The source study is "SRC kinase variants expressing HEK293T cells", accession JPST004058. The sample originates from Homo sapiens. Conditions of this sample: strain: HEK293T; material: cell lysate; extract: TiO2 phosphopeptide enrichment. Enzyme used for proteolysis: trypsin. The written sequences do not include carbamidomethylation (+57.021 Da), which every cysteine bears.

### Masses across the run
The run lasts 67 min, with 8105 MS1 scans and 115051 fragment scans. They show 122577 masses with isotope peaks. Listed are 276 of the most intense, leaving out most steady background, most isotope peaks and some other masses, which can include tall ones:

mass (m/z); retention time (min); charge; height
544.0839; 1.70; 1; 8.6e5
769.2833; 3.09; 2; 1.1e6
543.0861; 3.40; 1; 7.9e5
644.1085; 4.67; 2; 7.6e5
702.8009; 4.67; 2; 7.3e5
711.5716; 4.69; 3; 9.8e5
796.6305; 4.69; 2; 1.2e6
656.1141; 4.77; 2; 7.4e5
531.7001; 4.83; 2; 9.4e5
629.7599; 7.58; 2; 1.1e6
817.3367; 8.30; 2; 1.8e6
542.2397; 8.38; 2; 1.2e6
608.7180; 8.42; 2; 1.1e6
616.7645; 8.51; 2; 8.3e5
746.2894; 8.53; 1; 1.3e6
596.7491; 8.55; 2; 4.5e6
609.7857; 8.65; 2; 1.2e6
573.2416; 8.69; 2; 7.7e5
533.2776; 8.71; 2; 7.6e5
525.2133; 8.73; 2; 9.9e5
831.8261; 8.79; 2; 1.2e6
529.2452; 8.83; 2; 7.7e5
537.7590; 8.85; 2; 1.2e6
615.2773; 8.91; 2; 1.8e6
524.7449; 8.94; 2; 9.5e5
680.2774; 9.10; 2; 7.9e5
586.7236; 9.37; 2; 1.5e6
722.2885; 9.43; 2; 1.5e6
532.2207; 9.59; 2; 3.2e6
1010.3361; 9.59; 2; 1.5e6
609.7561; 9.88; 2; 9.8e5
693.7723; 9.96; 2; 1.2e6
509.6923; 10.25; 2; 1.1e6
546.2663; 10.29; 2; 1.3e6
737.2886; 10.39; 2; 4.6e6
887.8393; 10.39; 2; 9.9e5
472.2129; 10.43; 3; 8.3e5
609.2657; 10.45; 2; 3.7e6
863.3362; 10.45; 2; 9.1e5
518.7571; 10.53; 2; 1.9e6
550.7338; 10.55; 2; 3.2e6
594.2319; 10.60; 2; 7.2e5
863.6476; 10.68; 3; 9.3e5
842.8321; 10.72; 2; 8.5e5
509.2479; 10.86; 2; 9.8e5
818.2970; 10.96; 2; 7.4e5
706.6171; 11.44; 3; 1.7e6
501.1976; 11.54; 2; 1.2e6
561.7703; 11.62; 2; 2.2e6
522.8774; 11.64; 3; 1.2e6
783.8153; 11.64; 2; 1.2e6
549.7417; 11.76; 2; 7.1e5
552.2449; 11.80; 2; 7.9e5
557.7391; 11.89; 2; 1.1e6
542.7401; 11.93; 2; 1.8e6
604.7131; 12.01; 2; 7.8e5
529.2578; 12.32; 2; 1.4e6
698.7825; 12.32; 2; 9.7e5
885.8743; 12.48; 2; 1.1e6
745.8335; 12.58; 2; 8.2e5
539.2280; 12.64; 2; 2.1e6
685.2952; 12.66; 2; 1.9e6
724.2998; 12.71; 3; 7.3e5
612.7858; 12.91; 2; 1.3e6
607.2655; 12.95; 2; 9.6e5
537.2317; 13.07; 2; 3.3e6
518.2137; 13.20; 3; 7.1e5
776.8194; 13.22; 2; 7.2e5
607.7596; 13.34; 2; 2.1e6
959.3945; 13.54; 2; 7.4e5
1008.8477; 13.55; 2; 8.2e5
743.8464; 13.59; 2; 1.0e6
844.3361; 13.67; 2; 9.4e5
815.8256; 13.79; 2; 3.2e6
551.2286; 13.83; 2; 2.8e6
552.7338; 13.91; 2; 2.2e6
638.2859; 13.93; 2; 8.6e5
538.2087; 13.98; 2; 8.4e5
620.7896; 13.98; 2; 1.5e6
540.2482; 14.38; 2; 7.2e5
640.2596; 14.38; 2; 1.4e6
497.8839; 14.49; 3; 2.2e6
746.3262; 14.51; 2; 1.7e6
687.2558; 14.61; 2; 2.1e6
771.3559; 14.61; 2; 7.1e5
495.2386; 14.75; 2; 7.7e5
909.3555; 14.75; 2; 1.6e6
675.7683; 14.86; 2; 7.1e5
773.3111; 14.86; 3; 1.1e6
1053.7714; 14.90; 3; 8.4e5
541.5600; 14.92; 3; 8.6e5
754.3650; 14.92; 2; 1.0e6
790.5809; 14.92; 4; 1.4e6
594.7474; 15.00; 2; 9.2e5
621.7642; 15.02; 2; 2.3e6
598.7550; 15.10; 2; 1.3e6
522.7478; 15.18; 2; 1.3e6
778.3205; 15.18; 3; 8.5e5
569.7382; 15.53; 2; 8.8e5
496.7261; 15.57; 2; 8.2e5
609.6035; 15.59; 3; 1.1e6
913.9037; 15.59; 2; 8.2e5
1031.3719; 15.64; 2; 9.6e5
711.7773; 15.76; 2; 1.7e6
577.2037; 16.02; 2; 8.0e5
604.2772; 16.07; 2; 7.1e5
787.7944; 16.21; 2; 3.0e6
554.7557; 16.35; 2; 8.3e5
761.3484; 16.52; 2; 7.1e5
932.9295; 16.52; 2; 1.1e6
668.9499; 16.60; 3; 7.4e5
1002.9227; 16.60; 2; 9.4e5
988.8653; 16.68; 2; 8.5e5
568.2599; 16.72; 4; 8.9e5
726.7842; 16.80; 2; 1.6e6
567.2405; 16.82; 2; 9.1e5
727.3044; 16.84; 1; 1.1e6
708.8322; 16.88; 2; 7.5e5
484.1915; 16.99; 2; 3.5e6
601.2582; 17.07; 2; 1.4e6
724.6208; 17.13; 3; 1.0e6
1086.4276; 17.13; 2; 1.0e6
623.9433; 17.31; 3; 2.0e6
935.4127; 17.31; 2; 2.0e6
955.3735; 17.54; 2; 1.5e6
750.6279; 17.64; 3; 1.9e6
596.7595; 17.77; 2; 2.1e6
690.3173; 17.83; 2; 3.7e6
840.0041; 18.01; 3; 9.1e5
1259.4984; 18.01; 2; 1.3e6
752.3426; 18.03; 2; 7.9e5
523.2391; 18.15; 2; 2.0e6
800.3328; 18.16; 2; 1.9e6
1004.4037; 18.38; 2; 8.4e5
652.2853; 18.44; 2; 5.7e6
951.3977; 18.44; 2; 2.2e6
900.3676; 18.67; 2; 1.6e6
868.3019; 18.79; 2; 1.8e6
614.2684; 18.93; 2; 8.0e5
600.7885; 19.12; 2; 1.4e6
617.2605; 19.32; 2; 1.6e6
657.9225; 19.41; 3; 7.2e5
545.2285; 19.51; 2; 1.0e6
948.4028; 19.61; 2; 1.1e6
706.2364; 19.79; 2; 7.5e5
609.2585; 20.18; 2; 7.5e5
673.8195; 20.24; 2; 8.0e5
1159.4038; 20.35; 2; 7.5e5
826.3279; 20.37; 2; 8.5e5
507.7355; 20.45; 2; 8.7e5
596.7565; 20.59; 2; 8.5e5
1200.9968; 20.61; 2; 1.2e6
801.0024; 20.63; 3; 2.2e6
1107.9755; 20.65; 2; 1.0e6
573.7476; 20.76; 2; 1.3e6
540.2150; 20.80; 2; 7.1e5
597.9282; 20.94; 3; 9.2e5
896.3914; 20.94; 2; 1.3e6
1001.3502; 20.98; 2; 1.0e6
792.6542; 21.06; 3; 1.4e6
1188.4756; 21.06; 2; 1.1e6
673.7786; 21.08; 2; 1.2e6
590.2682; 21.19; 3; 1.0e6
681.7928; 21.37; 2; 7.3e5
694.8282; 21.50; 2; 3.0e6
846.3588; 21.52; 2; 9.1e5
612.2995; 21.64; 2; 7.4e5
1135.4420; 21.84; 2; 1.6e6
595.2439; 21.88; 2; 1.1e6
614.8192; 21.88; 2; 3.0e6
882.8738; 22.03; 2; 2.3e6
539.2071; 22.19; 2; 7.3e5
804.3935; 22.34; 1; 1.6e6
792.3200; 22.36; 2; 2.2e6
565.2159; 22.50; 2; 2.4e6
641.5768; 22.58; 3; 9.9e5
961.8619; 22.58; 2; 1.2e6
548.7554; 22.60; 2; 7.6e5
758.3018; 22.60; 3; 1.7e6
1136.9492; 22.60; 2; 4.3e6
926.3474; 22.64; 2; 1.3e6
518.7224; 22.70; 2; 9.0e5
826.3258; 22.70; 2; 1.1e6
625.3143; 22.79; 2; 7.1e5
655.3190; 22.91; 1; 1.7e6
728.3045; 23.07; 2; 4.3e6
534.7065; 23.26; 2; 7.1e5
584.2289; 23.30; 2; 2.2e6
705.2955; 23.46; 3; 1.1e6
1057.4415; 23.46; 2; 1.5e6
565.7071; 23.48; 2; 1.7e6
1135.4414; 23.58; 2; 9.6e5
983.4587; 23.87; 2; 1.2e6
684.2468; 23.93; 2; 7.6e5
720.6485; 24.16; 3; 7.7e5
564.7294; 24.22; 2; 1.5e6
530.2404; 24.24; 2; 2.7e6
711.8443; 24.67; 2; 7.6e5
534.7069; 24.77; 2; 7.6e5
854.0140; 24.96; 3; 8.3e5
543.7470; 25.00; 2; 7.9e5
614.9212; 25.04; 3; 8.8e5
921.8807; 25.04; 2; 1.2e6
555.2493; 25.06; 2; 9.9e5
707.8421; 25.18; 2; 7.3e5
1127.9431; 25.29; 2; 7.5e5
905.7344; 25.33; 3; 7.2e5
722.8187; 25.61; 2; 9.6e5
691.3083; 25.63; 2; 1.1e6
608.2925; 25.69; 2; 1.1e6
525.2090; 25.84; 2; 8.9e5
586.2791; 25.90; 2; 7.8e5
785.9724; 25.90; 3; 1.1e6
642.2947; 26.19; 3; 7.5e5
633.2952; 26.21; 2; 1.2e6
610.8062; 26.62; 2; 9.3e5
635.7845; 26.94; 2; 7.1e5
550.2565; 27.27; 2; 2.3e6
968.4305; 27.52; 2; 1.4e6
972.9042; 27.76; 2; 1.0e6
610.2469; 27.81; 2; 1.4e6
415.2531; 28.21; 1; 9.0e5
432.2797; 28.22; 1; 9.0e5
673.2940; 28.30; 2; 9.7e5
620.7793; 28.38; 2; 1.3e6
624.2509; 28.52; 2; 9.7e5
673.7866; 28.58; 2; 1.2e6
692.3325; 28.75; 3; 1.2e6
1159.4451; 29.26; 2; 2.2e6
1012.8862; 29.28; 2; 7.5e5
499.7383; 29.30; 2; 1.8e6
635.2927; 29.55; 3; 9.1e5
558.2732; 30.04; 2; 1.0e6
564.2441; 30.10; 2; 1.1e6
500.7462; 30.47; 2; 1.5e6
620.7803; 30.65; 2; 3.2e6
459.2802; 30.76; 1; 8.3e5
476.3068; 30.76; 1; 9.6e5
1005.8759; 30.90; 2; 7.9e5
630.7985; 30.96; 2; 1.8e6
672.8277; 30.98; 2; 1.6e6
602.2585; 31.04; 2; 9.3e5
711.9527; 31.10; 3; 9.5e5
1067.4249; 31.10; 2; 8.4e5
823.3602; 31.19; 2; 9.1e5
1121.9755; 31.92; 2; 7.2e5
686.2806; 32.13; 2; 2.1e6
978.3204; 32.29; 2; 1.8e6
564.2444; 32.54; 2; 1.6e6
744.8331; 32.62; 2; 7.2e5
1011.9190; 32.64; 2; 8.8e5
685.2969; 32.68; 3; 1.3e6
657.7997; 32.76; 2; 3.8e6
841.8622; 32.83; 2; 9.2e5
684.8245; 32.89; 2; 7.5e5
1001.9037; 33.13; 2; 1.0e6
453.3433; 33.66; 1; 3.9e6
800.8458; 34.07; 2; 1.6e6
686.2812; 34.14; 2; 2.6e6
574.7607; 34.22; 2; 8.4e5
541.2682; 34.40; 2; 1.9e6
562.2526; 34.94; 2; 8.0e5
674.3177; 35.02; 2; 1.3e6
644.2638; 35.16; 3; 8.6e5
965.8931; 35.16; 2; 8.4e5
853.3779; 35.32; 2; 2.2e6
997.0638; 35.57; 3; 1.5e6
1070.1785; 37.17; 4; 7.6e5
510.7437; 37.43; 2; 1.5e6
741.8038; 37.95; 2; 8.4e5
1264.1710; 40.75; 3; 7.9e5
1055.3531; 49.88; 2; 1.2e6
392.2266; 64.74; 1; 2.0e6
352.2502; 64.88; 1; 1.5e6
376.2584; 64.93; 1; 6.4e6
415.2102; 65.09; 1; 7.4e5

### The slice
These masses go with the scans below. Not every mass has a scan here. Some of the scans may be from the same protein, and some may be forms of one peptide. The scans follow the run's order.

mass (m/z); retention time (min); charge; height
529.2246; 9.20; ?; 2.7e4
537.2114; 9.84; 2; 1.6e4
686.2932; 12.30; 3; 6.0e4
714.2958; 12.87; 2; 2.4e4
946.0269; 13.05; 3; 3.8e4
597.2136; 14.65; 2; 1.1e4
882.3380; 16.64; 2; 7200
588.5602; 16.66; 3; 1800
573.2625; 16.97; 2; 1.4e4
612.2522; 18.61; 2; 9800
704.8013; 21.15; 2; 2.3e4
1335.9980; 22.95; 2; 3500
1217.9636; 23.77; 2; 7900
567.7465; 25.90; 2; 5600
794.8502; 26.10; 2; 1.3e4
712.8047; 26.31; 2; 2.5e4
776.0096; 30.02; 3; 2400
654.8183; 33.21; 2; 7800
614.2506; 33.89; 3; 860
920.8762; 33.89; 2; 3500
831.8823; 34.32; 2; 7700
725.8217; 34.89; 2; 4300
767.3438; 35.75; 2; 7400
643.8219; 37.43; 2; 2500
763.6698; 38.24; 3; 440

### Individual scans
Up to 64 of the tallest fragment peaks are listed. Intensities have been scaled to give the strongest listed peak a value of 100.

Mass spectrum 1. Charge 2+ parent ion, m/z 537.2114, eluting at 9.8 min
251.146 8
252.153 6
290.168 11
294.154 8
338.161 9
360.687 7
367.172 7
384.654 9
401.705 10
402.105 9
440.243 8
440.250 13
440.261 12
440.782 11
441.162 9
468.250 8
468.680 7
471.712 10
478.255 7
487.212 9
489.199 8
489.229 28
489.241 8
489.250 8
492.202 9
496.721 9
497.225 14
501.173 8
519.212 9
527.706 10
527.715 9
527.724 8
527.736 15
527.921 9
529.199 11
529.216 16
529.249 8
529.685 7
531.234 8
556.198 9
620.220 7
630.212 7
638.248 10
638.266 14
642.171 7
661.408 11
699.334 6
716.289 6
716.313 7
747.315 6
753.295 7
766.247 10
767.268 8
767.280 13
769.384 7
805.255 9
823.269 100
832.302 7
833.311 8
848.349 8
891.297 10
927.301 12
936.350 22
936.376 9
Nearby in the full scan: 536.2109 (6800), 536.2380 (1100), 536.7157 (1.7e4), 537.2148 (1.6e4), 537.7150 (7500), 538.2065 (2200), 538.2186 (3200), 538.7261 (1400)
Potential peptides: {"HLGSY(+79.97)ECK": 0.95}
Assigned peaks:
- 766.247: y5
- 823.269: y6 +G
- 936.350: y7 +L
- 468.680: y7++
- 251.146: b2 +HL
- 767.280: b6
- 927.301: b7 +C
- 805.255: y6-H2O
- 620.220: b5-H2O
- 501.173: internal-LGSY(+79.97)

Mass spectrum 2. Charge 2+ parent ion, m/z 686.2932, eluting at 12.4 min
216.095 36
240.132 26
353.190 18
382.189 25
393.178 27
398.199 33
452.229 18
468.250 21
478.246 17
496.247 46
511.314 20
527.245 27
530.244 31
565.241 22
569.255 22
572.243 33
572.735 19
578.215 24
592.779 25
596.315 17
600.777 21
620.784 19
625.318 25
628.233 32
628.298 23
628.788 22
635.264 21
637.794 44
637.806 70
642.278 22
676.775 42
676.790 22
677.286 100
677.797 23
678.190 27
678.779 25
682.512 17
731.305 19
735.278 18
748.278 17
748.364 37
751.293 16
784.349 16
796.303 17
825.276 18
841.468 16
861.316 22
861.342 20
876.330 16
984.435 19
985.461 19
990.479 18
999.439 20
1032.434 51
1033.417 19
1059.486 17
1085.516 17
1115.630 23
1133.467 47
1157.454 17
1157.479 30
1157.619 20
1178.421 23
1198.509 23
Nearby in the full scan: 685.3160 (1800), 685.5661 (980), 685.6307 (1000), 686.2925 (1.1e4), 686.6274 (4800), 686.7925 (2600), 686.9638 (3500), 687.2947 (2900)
Potential peptides: {"THTGVQPY(+79.97)TCK": 0.90}
Assigned peaks:
- 748.278: y5
- 876.330: y6 +Q
- 1032.434: y8 +GV
- 1133.467: y9 +T
- 496.247: b5
- 478.246: b5-H2O
- 677.286: parent-H2O++

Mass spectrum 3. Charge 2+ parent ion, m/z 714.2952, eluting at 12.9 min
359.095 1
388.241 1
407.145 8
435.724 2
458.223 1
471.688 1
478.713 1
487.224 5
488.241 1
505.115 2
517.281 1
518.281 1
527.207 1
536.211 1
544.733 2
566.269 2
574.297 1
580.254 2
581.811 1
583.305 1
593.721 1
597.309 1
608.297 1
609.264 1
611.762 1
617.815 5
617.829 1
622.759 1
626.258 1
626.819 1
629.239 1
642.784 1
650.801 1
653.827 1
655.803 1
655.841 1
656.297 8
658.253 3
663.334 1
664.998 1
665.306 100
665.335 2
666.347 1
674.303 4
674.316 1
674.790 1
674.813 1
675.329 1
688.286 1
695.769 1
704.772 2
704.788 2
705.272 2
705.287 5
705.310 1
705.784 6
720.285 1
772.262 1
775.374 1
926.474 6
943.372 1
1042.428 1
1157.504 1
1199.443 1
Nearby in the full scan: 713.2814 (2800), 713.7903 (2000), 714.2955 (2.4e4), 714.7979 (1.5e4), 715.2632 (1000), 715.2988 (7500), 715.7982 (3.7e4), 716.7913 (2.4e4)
Potential peptides: {"LGADES(+79.97)EEEGRR": 0.99}
Assigned peaks:
- 388.241: y3 +GRR
- 517.281: y4 +E
- 775.374: y6 +EE
- 471.688: y7++ +S(+79.97)
- 536.211: y8++ +E
- 593.721: y9++ +D
- 629.239: y10++ +A
- 487.224: y8-H3PO4++
- 527.207: y8-H2O++
- 544.733: y9-H3PO4++
- 580.254: y10-H3PO4++
- 665.306: parent-H3PO4++
- 705.287: parent-H2O++
- 705.784: parent-NH3++

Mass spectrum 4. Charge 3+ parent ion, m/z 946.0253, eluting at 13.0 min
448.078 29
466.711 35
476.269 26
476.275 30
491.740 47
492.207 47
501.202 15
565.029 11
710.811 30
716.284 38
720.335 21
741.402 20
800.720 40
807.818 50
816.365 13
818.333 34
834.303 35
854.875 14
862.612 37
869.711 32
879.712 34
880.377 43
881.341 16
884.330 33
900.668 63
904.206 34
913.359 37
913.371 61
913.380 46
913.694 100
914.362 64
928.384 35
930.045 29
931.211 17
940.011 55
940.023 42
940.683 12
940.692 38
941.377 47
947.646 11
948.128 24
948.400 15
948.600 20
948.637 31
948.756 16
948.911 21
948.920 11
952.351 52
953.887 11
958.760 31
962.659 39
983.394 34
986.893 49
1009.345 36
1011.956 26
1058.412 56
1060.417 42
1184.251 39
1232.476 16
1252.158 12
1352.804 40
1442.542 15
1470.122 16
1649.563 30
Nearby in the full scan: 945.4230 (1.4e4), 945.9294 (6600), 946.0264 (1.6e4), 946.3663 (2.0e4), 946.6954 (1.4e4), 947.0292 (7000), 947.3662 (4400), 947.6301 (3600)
Potential peptides: {"NDRDQHTDSTQSANS(+79.97)S(+79.97)PDEDTEVK": 0.50, "NDRDQHTDSTQS(+79.97)ANSS(+79.97)PDEDTEVK": 0.15, "NDRDQHTDSTQS(+79.97)ANS(+79.97)SPDEDTEVK": 0.10}
Too few site-determining ions to place the modification firmly.
Assigned peaks under the best match:
- 476.269: y4
- 720.335: y6 +ED
- 466.711: y8++ +PD
- 501.202: b4
- 818.333: y7-NH3
- 1649.563: y14-NH3
- 952.351: b17-H3PO4++
- 913.359: parent-H3PO4+++
- 940.023: parent-H2O+++
- 913.694: parent-H3PO4+++ isotope

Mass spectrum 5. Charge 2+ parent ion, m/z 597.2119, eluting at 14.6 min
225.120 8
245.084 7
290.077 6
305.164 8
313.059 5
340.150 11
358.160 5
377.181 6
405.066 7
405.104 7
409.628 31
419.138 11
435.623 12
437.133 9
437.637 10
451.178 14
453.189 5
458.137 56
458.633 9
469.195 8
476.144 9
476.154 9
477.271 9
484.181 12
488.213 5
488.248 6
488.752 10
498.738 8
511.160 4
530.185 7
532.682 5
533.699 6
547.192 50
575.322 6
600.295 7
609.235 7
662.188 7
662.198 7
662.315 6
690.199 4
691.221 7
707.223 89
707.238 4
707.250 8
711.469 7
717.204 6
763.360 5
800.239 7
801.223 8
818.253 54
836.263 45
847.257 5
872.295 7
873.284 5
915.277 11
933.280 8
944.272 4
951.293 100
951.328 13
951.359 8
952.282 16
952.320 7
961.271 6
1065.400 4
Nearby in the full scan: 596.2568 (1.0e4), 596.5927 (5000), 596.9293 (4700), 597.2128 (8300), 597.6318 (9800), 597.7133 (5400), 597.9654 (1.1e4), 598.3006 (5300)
Potential peptides: {"ELDECY(+79.97)ER": 0.99}
Assigned peaks:
- 547.192: y3 +Y(+79.97)ER
- 707.223: y4 +C
- 836.263: y5 +E
- 951.293: y6 +D
- 476.154: y6++
- 532.682: y7++ +L
- 358.160: b3 +ELD
- 690.199: y4-NH3
- 818.253: y5-H2O
- 409.628: y5-H2O++
- 933.280: y6-H2O
- 225.120: b2-H2O
- 340.150: b3-H2O
- 469.195: b4-H2O

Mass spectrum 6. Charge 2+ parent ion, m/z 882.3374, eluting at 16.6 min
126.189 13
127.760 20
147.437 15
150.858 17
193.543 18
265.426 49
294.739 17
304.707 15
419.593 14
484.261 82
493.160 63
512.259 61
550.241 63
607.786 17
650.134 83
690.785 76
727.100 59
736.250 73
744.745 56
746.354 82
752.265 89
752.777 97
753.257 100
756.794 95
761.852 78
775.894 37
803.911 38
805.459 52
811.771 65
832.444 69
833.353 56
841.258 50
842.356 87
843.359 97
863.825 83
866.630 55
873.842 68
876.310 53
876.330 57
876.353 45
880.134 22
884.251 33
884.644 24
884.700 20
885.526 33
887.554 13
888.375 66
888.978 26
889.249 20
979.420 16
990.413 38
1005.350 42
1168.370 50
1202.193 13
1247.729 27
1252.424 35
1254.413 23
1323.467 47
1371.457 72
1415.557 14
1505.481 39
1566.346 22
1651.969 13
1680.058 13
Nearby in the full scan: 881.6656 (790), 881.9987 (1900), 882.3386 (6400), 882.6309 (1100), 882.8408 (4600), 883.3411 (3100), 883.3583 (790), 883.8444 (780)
Potential peptides: {"FINHSCEPNCY(+79.97)SR": 0.90}
Assigned peaks:
- 876.310: y6
- 1005.350: y7 +E
- 1252.424: y9 +SC
- 752.265: y11++ +NH
- 512.259: b4
- 888.375: b7 +SCE
- 550.241: b9++ +PN
- 1371.457: y10-H2O
- 833.353: parent-H3PO4++
- 873.842: parent-NH3++

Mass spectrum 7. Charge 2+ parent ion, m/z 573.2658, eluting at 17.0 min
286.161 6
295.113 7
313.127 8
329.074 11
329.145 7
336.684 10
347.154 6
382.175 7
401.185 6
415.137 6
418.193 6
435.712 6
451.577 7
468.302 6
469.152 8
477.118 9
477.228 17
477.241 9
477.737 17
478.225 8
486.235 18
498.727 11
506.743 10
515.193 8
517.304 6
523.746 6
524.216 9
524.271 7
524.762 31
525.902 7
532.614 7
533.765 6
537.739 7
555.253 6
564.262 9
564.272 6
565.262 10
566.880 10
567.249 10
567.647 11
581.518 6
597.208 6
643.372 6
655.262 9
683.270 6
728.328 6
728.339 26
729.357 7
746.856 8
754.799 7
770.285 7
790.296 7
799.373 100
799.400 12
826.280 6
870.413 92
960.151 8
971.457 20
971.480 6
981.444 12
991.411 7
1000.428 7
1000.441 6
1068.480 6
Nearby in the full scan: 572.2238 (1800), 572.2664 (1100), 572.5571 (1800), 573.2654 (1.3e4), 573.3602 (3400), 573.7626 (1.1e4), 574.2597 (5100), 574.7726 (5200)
Potential peptides: {"SSTAAY(+79.97)QPIK": 0.90}
Assigned peaks:
- 728.339: y5
- 799.373: y6 +A
- 870.413: y7 +A
- 435.712: y7++
- 971.457: y8 +T
- 486.235: y8++
- 347.154: b4
- 418.193: b5 +A
- 477.228: y8-H2O++
- 329.145: b4-H2O
- 524.271: parent-H3PO4++
- 564.262: parent-H2O++

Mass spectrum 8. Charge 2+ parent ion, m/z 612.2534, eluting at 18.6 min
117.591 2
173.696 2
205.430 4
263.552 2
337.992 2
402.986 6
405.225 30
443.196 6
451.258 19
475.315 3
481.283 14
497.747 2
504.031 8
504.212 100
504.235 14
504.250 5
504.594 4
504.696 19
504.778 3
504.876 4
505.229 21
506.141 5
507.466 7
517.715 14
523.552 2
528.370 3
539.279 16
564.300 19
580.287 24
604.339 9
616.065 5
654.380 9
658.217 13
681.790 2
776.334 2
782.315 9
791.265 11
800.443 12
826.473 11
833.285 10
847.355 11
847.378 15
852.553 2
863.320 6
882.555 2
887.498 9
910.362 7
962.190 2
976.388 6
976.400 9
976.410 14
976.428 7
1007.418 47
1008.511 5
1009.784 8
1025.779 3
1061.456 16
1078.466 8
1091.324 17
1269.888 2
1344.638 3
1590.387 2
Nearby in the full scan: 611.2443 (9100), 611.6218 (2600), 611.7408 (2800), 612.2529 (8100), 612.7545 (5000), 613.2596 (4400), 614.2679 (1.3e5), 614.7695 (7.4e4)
Potential peptides: {"SEPQY(+79.97)FSSAK": 0.90}
Assigned peaks:
- 539.279: y5
- 782.315: y6 +Y(+79.97)
- 910.362: y7 +Q
- 1007.418: y8 +P
- 504.212: y8++

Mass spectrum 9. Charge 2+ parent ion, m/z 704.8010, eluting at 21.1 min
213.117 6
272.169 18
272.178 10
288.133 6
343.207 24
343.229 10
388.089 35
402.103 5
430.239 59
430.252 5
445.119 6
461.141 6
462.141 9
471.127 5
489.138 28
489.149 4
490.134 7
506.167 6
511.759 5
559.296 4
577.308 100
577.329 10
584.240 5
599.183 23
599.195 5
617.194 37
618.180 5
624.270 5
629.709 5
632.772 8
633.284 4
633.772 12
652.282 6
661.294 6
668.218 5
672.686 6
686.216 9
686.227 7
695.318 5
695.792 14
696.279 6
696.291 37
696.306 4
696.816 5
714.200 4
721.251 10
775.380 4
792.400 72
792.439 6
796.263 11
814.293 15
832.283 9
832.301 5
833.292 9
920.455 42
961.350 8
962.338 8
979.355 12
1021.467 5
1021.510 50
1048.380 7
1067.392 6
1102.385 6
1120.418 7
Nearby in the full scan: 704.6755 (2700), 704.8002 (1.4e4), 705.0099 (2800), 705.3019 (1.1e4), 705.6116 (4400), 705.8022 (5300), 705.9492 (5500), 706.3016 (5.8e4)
Potential peptides: {"SGY(+79.97)TQSQFSAPR": 0.99}
Assigned peaks:
- 272.169: y2 +PR
- 343.207: y3 +A
- 430.239: y4 +S
- 577.308: y5 +F
- 792.400: y7 +SQ
- 920.455: y8 +Q
- 1021.510: y9 +T
- 632.772: y10++ +Y(+79.97)
- 388.089: b3 +SGY(+79.97)
- 489.138: b4 +T
- 617.194: b5 +Q
- 832.283: b7 +SQ
- 979.355: b8 +F
- 559.296: y5-H2O
- 775.380: y7-NH3
- 652.282: y11-H2O++
- 471.127: b4-H2O
- 599.183: b5-H2O
- 686.216: b6-H2O
- 961.350: b8-H2O
- 962.338: b8-NH3
- 1048.380: b9-H2O
- 461.141: a4
- 695.792: parent-H2O++
- 696.279: parent-NH3++
- 402.103: internal-GY(+79.97)T
- 833.292: b7 isotope

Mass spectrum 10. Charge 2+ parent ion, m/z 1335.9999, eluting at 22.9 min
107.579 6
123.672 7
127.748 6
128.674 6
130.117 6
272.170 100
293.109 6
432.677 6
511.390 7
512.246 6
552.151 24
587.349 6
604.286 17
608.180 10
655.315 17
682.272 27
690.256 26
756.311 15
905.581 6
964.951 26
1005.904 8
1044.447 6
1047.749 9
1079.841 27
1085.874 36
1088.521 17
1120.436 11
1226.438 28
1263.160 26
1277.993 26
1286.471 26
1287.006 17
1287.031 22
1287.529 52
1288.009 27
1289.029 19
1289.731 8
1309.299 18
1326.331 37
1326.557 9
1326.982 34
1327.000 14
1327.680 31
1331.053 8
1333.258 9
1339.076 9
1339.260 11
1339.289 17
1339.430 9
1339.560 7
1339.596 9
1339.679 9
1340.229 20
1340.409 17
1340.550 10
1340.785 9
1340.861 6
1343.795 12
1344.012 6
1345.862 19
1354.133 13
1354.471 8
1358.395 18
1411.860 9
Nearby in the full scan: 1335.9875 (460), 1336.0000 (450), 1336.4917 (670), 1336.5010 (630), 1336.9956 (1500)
Potential peptides: {"RVS(+79.97)VCAETY(+79.97)NPDEEEEDTDPR": 0.50}
Assigned peaks:
- 272.170: y2 +PR
- 682.272: b5
- 1226.438: b9
- 1339.560: b11-H3PO4
- 1287.006: parent-H3PO4++
- 1327.000: parent-H2O++

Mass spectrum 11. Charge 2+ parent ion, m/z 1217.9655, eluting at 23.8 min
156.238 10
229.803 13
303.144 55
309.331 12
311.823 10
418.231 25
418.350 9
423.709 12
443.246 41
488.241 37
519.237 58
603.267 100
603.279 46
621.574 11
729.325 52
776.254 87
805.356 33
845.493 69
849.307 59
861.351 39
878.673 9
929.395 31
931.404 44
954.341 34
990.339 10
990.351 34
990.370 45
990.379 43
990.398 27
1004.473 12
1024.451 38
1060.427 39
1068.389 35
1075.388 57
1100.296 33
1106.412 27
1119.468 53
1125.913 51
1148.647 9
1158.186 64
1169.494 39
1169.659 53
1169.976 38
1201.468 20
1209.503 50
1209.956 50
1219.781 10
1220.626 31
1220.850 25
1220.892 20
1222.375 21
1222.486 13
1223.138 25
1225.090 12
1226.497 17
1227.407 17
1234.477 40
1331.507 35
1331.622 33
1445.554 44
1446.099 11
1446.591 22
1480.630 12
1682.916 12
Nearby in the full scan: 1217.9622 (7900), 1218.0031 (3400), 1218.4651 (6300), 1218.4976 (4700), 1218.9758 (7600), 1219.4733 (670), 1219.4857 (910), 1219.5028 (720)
Potential peptides: {"VSVCAETY(+79.97)NPDEEEEDTDPR": 0.85, "VSVCAET(+79.97)YNPDEEEEDTDPR": 0.05}
Too few site-determining ions to place the modification firmly.
Assigned peaks under the best match:
- 488.241: y4
- 603.279: y5 +D
- 861.351: y7 +EE
- 990.398: y8 +E
- 1119.468: y9 +E
- 1234.477: y10 +D
- 1331.507: y11 +P
- 1075.388: y17++
- 990.370: b8
- 1201.468: b10 +NP
- 1445.554: b12 +DE
- 729.325: b7-H2O

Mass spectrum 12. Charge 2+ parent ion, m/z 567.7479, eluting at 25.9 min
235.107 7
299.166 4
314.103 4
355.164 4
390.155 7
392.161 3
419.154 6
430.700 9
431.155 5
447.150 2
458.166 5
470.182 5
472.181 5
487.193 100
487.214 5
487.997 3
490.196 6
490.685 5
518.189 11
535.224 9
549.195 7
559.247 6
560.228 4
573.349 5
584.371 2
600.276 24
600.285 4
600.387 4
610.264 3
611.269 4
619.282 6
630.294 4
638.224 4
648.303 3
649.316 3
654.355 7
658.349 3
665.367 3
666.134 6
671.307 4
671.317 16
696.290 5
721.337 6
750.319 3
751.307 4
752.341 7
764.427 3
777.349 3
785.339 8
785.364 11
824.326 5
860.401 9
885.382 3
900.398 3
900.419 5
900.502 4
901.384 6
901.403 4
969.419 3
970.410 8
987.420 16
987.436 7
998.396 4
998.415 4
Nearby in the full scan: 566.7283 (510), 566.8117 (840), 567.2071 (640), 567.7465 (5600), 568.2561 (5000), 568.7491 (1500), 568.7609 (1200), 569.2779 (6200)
Potential peptides: {"FSDNALPY(+79.97)K": 0.99}
Assigned peaks:
- 487.193: y3 +PY(+79.97)K
- 600.276: y4 +L
- 671.317: y5 +A
- 785.364: y6 +N
- 900.398: y7 +D
- 987.420: y8 +S
- 235.107: b2 +FS
- 535.224: b5 +DNA
- 648.303: b6 +L
- 969.419: y8-H2O
- 970.410: y8-NH3
- 447.150: b4-NH3
- 518.189: b5-NH3
- 630.294: b6-H2O

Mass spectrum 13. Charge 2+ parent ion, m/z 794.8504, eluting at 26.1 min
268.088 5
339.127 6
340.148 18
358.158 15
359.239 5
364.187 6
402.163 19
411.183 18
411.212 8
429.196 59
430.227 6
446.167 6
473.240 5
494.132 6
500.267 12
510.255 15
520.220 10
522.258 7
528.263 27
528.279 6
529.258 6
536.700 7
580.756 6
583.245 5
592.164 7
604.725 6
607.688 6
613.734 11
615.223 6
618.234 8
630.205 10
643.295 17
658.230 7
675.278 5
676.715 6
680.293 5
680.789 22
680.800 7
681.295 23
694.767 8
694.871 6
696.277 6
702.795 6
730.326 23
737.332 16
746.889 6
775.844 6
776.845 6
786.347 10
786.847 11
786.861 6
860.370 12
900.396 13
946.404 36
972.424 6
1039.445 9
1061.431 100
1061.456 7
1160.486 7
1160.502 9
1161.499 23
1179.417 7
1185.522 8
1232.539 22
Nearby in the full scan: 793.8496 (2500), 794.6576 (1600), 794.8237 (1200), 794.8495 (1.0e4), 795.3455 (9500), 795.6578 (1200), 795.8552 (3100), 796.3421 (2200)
Potential peptides: {"EVEAVDSEY(+79.97)QLAR": 0.99}
Assigned peaks:
- 359.239: y3 +LAR
- 946.404: y7
- 1061.431: y8 +D
- 1160.502: y9 +V
- 580.756: y9++
- 680.789: y11++ +EA
- 358.158: b3 +EVE
- 429.196: b4 +A
- 528.263: b5 +V
- 643.295: b6 +D
- 730.326: b7 +S
- 340.148: b3-H2O
- 411.183: b4-H2O
- 510.255: b5-H2O
- 786.347: parent-NH3++
- 681.295: y11++ isotope
- 786.847: parent-NH3++ isotope

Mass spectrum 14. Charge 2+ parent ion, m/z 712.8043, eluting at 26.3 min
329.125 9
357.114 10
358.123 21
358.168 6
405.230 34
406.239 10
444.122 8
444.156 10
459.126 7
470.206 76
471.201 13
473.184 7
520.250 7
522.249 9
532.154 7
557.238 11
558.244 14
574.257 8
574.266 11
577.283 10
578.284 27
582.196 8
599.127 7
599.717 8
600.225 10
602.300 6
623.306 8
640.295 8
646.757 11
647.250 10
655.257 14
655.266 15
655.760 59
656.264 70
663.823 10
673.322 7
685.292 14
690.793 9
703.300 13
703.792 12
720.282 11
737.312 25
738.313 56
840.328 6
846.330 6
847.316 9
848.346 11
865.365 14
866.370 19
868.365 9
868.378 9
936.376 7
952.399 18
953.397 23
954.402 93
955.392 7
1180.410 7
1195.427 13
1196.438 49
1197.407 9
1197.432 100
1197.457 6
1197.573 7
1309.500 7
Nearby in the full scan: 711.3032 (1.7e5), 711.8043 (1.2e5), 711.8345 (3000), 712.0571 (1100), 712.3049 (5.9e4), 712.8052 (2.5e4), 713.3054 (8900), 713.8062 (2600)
Potential peptides: {"M(+15.99)PQPSSGRES(+79.97)PR": 0.45, "M(+15.99)PQPSS(+79.97)GRESPR": 0.15}
Too few site-determining ions to place the modification firmly.
Assigned peaks under the best match:
- 868.365: y7
- 955.392: y8 +S
- 470.206: b4
- 557.238: b5 +S
- 663.823: parent-H3PO4++
- 703.792: parent-H2O++

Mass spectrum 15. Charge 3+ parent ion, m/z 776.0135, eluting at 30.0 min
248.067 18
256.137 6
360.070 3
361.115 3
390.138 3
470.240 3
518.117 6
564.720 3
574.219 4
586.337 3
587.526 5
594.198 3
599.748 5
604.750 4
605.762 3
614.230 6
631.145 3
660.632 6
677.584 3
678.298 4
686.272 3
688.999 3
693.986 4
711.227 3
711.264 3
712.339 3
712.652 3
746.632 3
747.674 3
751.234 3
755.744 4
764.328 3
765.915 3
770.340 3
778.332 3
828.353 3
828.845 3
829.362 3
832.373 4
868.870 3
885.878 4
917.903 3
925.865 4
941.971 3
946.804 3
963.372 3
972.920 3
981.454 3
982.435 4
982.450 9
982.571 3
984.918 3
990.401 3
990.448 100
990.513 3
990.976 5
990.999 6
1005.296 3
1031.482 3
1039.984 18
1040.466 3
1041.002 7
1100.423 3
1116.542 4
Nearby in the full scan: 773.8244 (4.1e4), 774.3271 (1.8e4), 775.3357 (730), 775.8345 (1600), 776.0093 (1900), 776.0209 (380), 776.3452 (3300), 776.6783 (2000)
Potential peptides: {"SCVPLNTNELNSNENIHY(+79.97)K": 0.75, "SCVPLNTNELNS(+79.97)NENIHYK": 0.15}
Too few site-determining ions to place the modification firmly.
Assigned peaks under the best match:
- 390.138: y2 +Y(+79.97)K
- 599.748: y9++
- 828.353: y13++
- 990.448: y16++ +PLN
- 660.632: y16+++
- 1039.984: y17++ +V
- 248.067: b2 +SC
- 981.454: y16-H2O++
- 1031.482: y17-NH3++
- 770.340: parent-NH3+++
- 470.240: internal-CVPL

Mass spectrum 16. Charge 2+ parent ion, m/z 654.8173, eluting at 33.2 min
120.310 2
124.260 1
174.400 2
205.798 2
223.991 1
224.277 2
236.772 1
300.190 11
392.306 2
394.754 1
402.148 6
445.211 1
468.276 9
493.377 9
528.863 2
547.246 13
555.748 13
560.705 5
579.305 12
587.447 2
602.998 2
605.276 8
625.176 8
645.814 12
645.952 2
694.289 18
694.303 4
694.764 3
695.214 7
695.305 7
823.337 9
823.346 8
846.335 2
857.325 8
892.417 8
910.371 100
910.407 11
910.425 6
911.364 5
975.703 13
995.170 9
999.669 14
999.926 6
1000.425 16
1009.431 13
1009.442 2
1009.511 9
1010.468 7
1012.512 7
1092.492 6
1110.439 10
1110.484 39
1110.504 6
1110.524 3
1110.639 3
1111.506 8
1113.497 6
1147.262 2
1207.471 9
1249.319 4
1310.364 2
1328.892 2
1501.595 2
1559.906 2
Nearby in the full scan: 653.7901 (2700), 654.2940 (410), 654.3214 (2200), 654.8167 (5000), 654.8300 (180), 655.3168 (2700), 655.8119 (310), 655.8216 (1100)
Potential peptides: {"VVTVSEYY(+79.97)LR": 0.60, "VVTVSEY(+79.97)YLR": 0.35}
Too few site-determining ions to place the modification firmly.
Assigned peaks under the best match:
- 694.289: y4
- 823.337: y5 +E
- 910.371: y6 +S
- 1009.442: y7 +V
- 1110.484: y8 +T
- 555.748: y8++
- 605.276: y9++ +V
- 300.190: b3 +VVT
- 1092.492: y8-H2O
- 468.276: b5-H2O
- 645.814: parent-H2O++

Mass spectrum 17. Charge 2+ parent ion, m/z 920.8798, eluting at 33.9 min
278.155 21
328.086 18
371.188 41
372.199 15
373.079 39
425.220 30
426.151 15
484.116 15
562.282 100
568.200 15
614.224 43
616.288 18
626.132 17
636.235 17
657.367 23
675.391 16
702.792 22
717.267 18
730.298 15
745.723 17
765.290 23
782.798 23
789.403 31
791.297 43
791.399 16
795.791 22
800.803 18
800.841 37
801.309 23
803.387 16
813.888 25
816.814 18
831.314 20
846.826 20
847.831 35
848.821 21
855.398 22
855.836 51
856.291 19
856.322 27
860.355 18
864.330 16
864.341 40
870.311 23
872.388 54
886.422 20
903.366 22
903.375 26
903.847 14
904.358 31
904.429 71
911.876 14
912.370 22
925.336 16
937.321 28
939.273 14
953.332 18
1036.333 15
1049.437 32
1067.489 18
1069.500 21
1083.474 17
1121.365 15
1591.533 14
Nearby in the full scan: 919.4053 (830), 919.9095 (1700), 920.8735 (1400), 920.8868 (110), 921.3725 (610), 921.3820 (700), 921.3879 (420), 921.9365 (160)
Potential peptides: {"IQEY(+79.97)CYDNIHFMK": 0.99}
Assigned peaks:
- 278.155: y2 +MK
- 425.220: y3 +F
- 562.282: y4 +H
- 789.403: y6 +NI
- 904.429: y7 +D
- 1067.489: y8 +Y
- 864.330: y12++
- 371.188: b3 +IQE
- 614.224: b4 +Y(+79.97)
- 937.321: b6 +CY
- 847.831: b12++
- 886.422: y7-H2O
- 791.297: y11-H2O++
- 855.836: y12-NH3++
- 911.876: parent-H2O++
- 912.370: parent-NH3++

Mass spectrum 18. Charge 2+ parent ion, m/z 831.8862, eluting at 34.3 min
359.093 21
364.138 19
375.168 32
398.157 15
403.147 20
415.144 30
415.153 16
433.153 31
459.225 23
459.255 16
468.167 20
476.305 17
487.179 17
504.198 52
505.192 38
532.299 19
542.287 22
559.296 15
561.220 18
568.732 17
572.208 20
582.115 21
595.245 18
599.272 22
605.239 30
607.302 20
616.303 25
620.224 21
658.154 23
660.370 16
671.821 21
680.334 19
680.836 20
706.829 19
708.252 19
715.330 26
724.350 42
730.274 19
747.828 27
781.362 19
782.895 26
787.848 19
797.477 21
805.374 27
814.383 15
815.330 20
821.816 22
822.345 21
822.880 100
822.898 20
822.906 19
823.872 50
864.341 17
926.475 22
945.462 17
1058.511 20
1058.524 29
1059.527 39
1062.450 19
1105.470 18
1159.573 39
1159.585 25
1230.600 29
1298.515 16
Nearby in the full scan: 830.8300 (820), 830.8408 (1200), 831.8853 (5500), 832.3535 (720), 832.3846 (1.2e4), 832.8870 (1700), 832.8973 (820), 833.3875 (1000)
Potential peptides: {"TDSEATNIY(+79.97)LQLSK": 0.75, "TDSEATNIYLQLS(+79.97)K": 0.15}
Too few site-determining ions to place the modification firmly.
Assigned peaks under the best match:
- 1058.524: y8
- 1159.573: y9 +T
- 1230.600: y10 +A
- 680.334: y11++ +E
- 781.362: y13++ +DS
- 433.153: b4
- 504.198: b5 +A
- 605.239: b6 +T
- 814.383: y6-NH3
- 926.475: y7-H2O
- 607.302: y10-NH3++
- 671.821: y11-NH3++
- 715.330: y12-NH3++
- 415.144: b4-H2O
- 815.330: b8-NH3
- 1298.515: b11-H2O
- 782.895: parent-H3PO4++
- 822.880: parent-H2O++
- 403.147: internal-DSEA
- 572.208: internal-TNIY(+79.97)
- 680.836: y11++ isotope

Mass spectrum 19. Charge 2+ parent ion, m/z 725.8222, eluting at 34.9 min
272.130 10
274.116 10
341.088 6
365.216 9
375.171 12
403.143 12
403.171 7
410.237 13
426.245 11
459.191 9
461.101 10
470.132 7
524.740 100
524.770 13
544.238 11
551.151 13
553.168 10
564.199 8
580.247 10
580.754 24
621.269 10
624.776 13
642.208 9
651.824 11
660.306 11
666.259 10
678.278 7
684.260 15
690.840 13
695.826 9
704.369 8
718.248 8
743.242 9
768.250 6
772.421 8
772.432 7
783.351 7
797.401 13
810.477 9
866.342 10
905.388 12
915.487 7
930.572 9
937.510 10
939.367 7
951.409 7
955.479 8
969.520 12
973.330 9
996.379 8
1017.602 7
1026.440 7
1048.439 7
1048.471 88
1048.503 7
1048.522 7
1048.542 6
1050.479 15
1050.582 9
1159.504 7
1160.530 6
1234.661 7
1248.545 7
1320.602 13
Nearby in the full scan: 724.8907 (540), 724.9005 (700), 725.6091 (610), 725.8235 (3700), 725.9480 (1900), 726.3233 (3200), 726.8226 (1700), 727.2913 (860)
Potential peptides: {"MAAEPY(+79.97)ETIAFK": 0.99}
Assigned peaks:
- 365.216: y3 +AFK
- 951.409: y7
- 1048.471: y8 +P
- 524.740: y8++
- 1248.545: y10 +AE
- 624.776: y10++
- 274.116: b3 +MAA
- 743.242: b6 +EPY(+79.97)
- 973.330: b8 +ET
- 1159.504: y9-H2O
- 580.247: y9-H2O++
- 580.754: y9-NH3++
- 470.132: internal-EPY(+79.97)
- 684.260: internal-PY(+79.97)ETI

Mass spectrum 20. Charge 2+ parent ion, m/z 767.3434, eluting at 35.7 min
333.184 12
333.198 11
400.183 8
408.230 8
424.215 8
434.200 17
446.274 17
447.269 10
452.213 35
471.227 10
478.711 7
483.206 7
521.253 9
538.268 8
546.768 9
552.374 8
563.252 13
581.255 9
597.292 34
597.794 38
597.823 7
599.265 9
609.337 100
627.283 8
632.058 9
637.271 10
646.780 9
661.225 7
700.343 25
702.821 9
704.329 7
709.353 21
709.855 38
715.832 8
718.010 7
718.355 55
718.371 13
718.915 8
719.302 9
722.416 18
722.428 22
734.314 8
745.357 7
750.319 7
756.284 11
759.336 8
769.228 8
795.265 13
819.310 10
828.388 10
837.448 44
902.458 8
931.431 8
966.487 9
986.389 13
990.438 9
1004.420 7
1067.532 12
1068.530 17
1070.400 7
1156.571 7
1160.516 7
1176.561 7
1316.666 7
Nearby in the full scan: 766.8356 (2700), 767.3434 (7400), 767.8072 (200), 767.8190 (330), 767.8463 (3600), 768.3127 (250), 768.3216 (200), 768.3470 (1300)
Potential peptides: {"ELGS(+79.97)TEDIYLASR": 0.98}
Assigned peaks:
- 333.184: y3 +ASR
- 446.274: y4 +L
- 609.337: y5 +Y
- 722.416: y6 +I
- 837.448: y7 +D
- 966.487: y8 +E
- 1067.532: y9 +T
- 702.821: y12++ +LGS(+79.97)
- 597.292: y11-H3PO4++
- 637.271: y11-H2O++
- 599.265: b6-H3PO4
- 990.438: b9-H3PO4
- 1070.400: b9-H2O
- 718.355: parent-H3PO4++
- 597.794: y11-H3PO4++ isotope

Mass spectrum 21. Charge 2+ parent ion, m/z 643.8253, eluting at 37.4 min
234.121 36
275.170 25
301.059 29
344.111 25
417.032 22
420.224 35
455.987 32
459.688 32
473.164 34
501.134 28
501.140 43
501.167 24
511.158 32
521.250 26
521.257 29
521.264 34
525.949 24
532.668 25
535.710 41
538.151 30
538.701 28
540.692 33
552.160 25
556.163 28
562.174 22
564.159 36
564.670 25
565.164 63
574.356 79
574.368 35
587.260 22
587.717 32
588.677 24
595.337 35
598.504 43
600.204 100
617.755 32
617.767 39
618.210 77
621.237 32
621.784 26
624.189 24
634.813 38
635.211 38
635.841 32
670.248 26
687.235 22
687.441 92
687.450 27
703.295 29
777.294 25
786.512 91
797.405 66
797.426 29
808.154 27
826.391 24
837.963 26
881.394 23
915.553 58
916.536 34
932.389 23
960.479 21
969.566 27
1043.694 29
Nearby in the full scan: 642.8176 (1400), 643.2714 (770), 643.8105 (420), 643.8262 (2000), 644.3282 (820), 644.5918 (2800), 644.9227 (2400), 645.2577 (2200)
Potential peptides: {"Y(+79.97)GAEVISVLQK": 0.99}
Assigned peaks:
- 275.170: y2 +QK
- 574.356: y5 +SVL
- 687.441: y6 +I
- 786.512: y7 +V
- 915.553: y8 +E
- 301.059: b2 +Y(+79.97)G
- 501.140: b4 +AE
- 600.204: b5 +V
- 969.566: y9-NH3
- 881.394: b8-H2O
- 634.813: parent-H2O++

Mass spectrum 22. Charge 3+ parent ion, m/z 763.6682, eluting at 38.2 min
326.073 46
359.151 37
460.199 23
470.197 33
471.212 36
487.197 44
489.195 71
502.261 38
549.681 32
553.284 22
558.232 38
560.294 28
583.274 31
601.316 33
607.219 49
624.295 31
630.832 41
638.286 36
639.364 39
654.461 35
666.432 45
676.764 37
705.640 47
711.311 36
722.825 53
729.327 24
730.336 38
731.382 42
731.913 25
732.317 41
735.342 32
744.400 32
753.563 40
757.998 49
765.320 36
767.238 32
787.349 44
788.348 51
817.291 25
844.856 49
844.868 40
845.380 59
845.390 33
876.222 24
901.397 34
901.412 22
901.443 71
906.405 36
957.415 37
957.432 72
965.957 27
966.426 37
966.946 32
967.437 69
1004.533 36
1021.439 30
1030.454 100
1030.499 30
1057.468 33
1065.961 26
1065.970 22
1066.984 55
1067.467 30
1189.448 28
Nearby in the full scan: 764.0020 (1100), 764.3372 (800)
Potential peptides: {"SAAEELDEEIPVSSHY(+79.97)FASK": 0.85}
Assigned peaks:
- 722.825: y12++
- 787.349: y13++ +E
- 844.868: y14++ +D
- 901.412: y15++ +L
- 1030.454: y17++ +EE
- 1065.970: y18++ +A
- 359.151: b4
- 957.415: y16-NH3++
- 1021.439: y17-H2O++
- 1057.468: y18-NH3++
- 470.197: b5-H2O
- 583.274: b6-H2O
- 757.998: parent-NH3+++

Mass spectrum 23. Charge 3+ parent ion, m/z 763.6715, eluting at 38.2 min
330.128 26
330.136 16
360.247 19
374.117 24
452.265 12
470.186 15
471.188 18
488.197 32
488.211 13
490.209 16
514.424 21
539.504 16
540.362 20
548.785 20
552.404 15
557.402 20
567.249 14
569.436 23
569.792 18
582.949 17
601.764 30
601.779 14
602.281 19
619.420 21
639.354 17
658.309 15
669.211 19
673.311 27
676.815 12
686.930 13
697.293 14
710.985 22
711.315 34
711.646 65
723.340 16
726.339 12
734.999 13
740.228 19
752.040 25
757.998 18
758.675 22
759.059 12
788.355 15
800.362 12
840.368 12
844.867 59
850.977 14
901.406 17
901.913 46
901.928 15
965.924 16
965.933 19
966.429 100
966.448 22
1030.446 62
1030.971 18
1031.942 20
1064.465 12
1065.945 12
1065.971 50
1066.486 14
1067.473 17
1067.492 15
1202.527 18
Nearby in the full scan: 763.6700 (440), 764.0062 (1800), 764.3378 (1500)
The same precursor as scan 22 and at about the same time. The peaks in common include that scan's y14++, y15++, y17++ and y18++.
Potential peptides: {"SAAEELDEEIPVSSHY(+79.97)FASK": 0.90}
Assigned peaks:
- 1202.527: y10
- 601.764: y10++
- 658.309: y11++ +I
- 844.867: y14++ +DEE
- 901.406: y15++ +L
- 965.924: y16++ +E
- 1030.446: y17++ +E
- 1065.971: y18++ +A
- 710.985: y18+++
- 488.197: b5
- 470.186: b5-H2O
- 757.998: parent-NH3+++
- 330.128: internal-AEE
- 374.117: internal-DEE
- 711.315: y18+++ isotope
- 711.646: y18+++ 2nd isotope

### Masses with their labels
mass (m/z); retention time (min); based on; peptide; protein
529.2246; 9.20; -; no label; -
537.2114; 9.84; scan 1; HLGSY(+79.97)ECK; SF3A2
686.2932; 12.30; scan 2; THTGVQPY(+79.97)TCK; ZNF490
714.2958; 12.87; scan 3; LGADES(+79.97)EEEGRR; NRDC
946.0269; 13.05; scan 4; NDRDQHTDSTQSANS(+79.97)S(+79.97)PDEDTEVK (uncertain); KMT2A, if the peptide is right
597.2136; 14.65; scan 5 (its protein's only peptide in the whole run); ELDECY(+79.97)ER; ING1 (rests on one peptide)
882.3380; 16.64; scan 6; FINHSCEPNCY(+79.97)SR; KMT2A
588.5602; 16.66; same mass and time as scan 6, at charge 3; FINHSCEPNCY(+79.97)SR; KMT2A
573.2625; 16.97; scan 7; SSTAAY(+79.97)QPIK; BLM
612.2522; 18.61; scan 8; SEPQY(+79.97)FSSAK; KMT2A
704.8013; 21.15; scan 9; SGY(+79.97)TQSQFSAPR; CAPRIN1
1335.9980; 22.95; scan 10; RVS(+79.97)VCAETY(+79.97)NPDEEEEDTDPR (only a guess); PRKAR2A, if the peptide is right
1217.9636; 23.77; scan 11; VSVCAETY(+79.97)NPDEEEEDTDPR (site uncertain); PRKAR2A
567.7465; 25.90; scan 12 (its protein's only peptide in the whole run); FSDNALPY(+79.97)K; EIF2AK4 (rests on one peptide)
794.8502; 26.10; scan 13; EVEAVDSEY(+79.97)QLAR; NRDC
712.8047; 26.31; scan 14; M(+15.99)PQPSSGRES(+79.97)PR (only a guess); NDUFV3 (or a close relative), if the peptide is right
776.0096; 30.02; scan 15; SCVPLNTNELNSNENIHY(+79.97)K (site uncertain); CAMSAP2
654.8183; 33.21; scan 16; VVTVSEYY(+79.97)LR (site uncertain); GPKOW
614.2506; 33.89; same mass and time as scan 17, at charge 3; IQEY(+79.97)CYDNIHFMK; BZW1
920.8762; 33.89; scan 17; IQEY(+79.97)CYDNIHFMK; BZW1
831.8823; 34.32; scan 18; TDSEATNIY(+79.97)LQLSK (site uncertain); BLM
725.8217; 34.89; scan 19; MAAEPY(+79.97)ETIAFK; SF3A2
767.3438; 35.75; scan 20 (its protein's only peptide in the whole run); ELGS(+79.97)TEDIYLASR; DAAM2 (rests on one peptide)
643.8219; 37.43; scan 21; Y(+79.97)GAEVISVLQK; BLM
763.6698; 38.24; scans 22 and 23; SAAEELDEEIPVSSHY(+79.97)FASK; BLM

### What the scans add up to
- Scans 1 and 19: 2 peptides of Splicing factor 3A subunit 2 (SF3A2, Q15428). These scans cover residues 50-57 and 171-182 of its 464 residues.
- Scans 3 and 13: 2 peptides of Nardilysin (NRDC, O43847). These scans cover residues 81-92 and 307-319 of its 1151 residues.
- Scans 6 and 8: 2 peptides of Histone-lysine N-methyltransferase 2A (KMT2A, Q03164). These scans cover residues 627-636 and 3904-3916 of its 3969 residues. Scan 4 may belong here too.
- Scans 7, 18, 21, 22 and 23: 4 peptides of RecQ-like DNA helicase BLM (BLM, P54132). These scans cover residues 579-588, 742-755, 1274-1284 and 1310-1329 of its 1417 residues.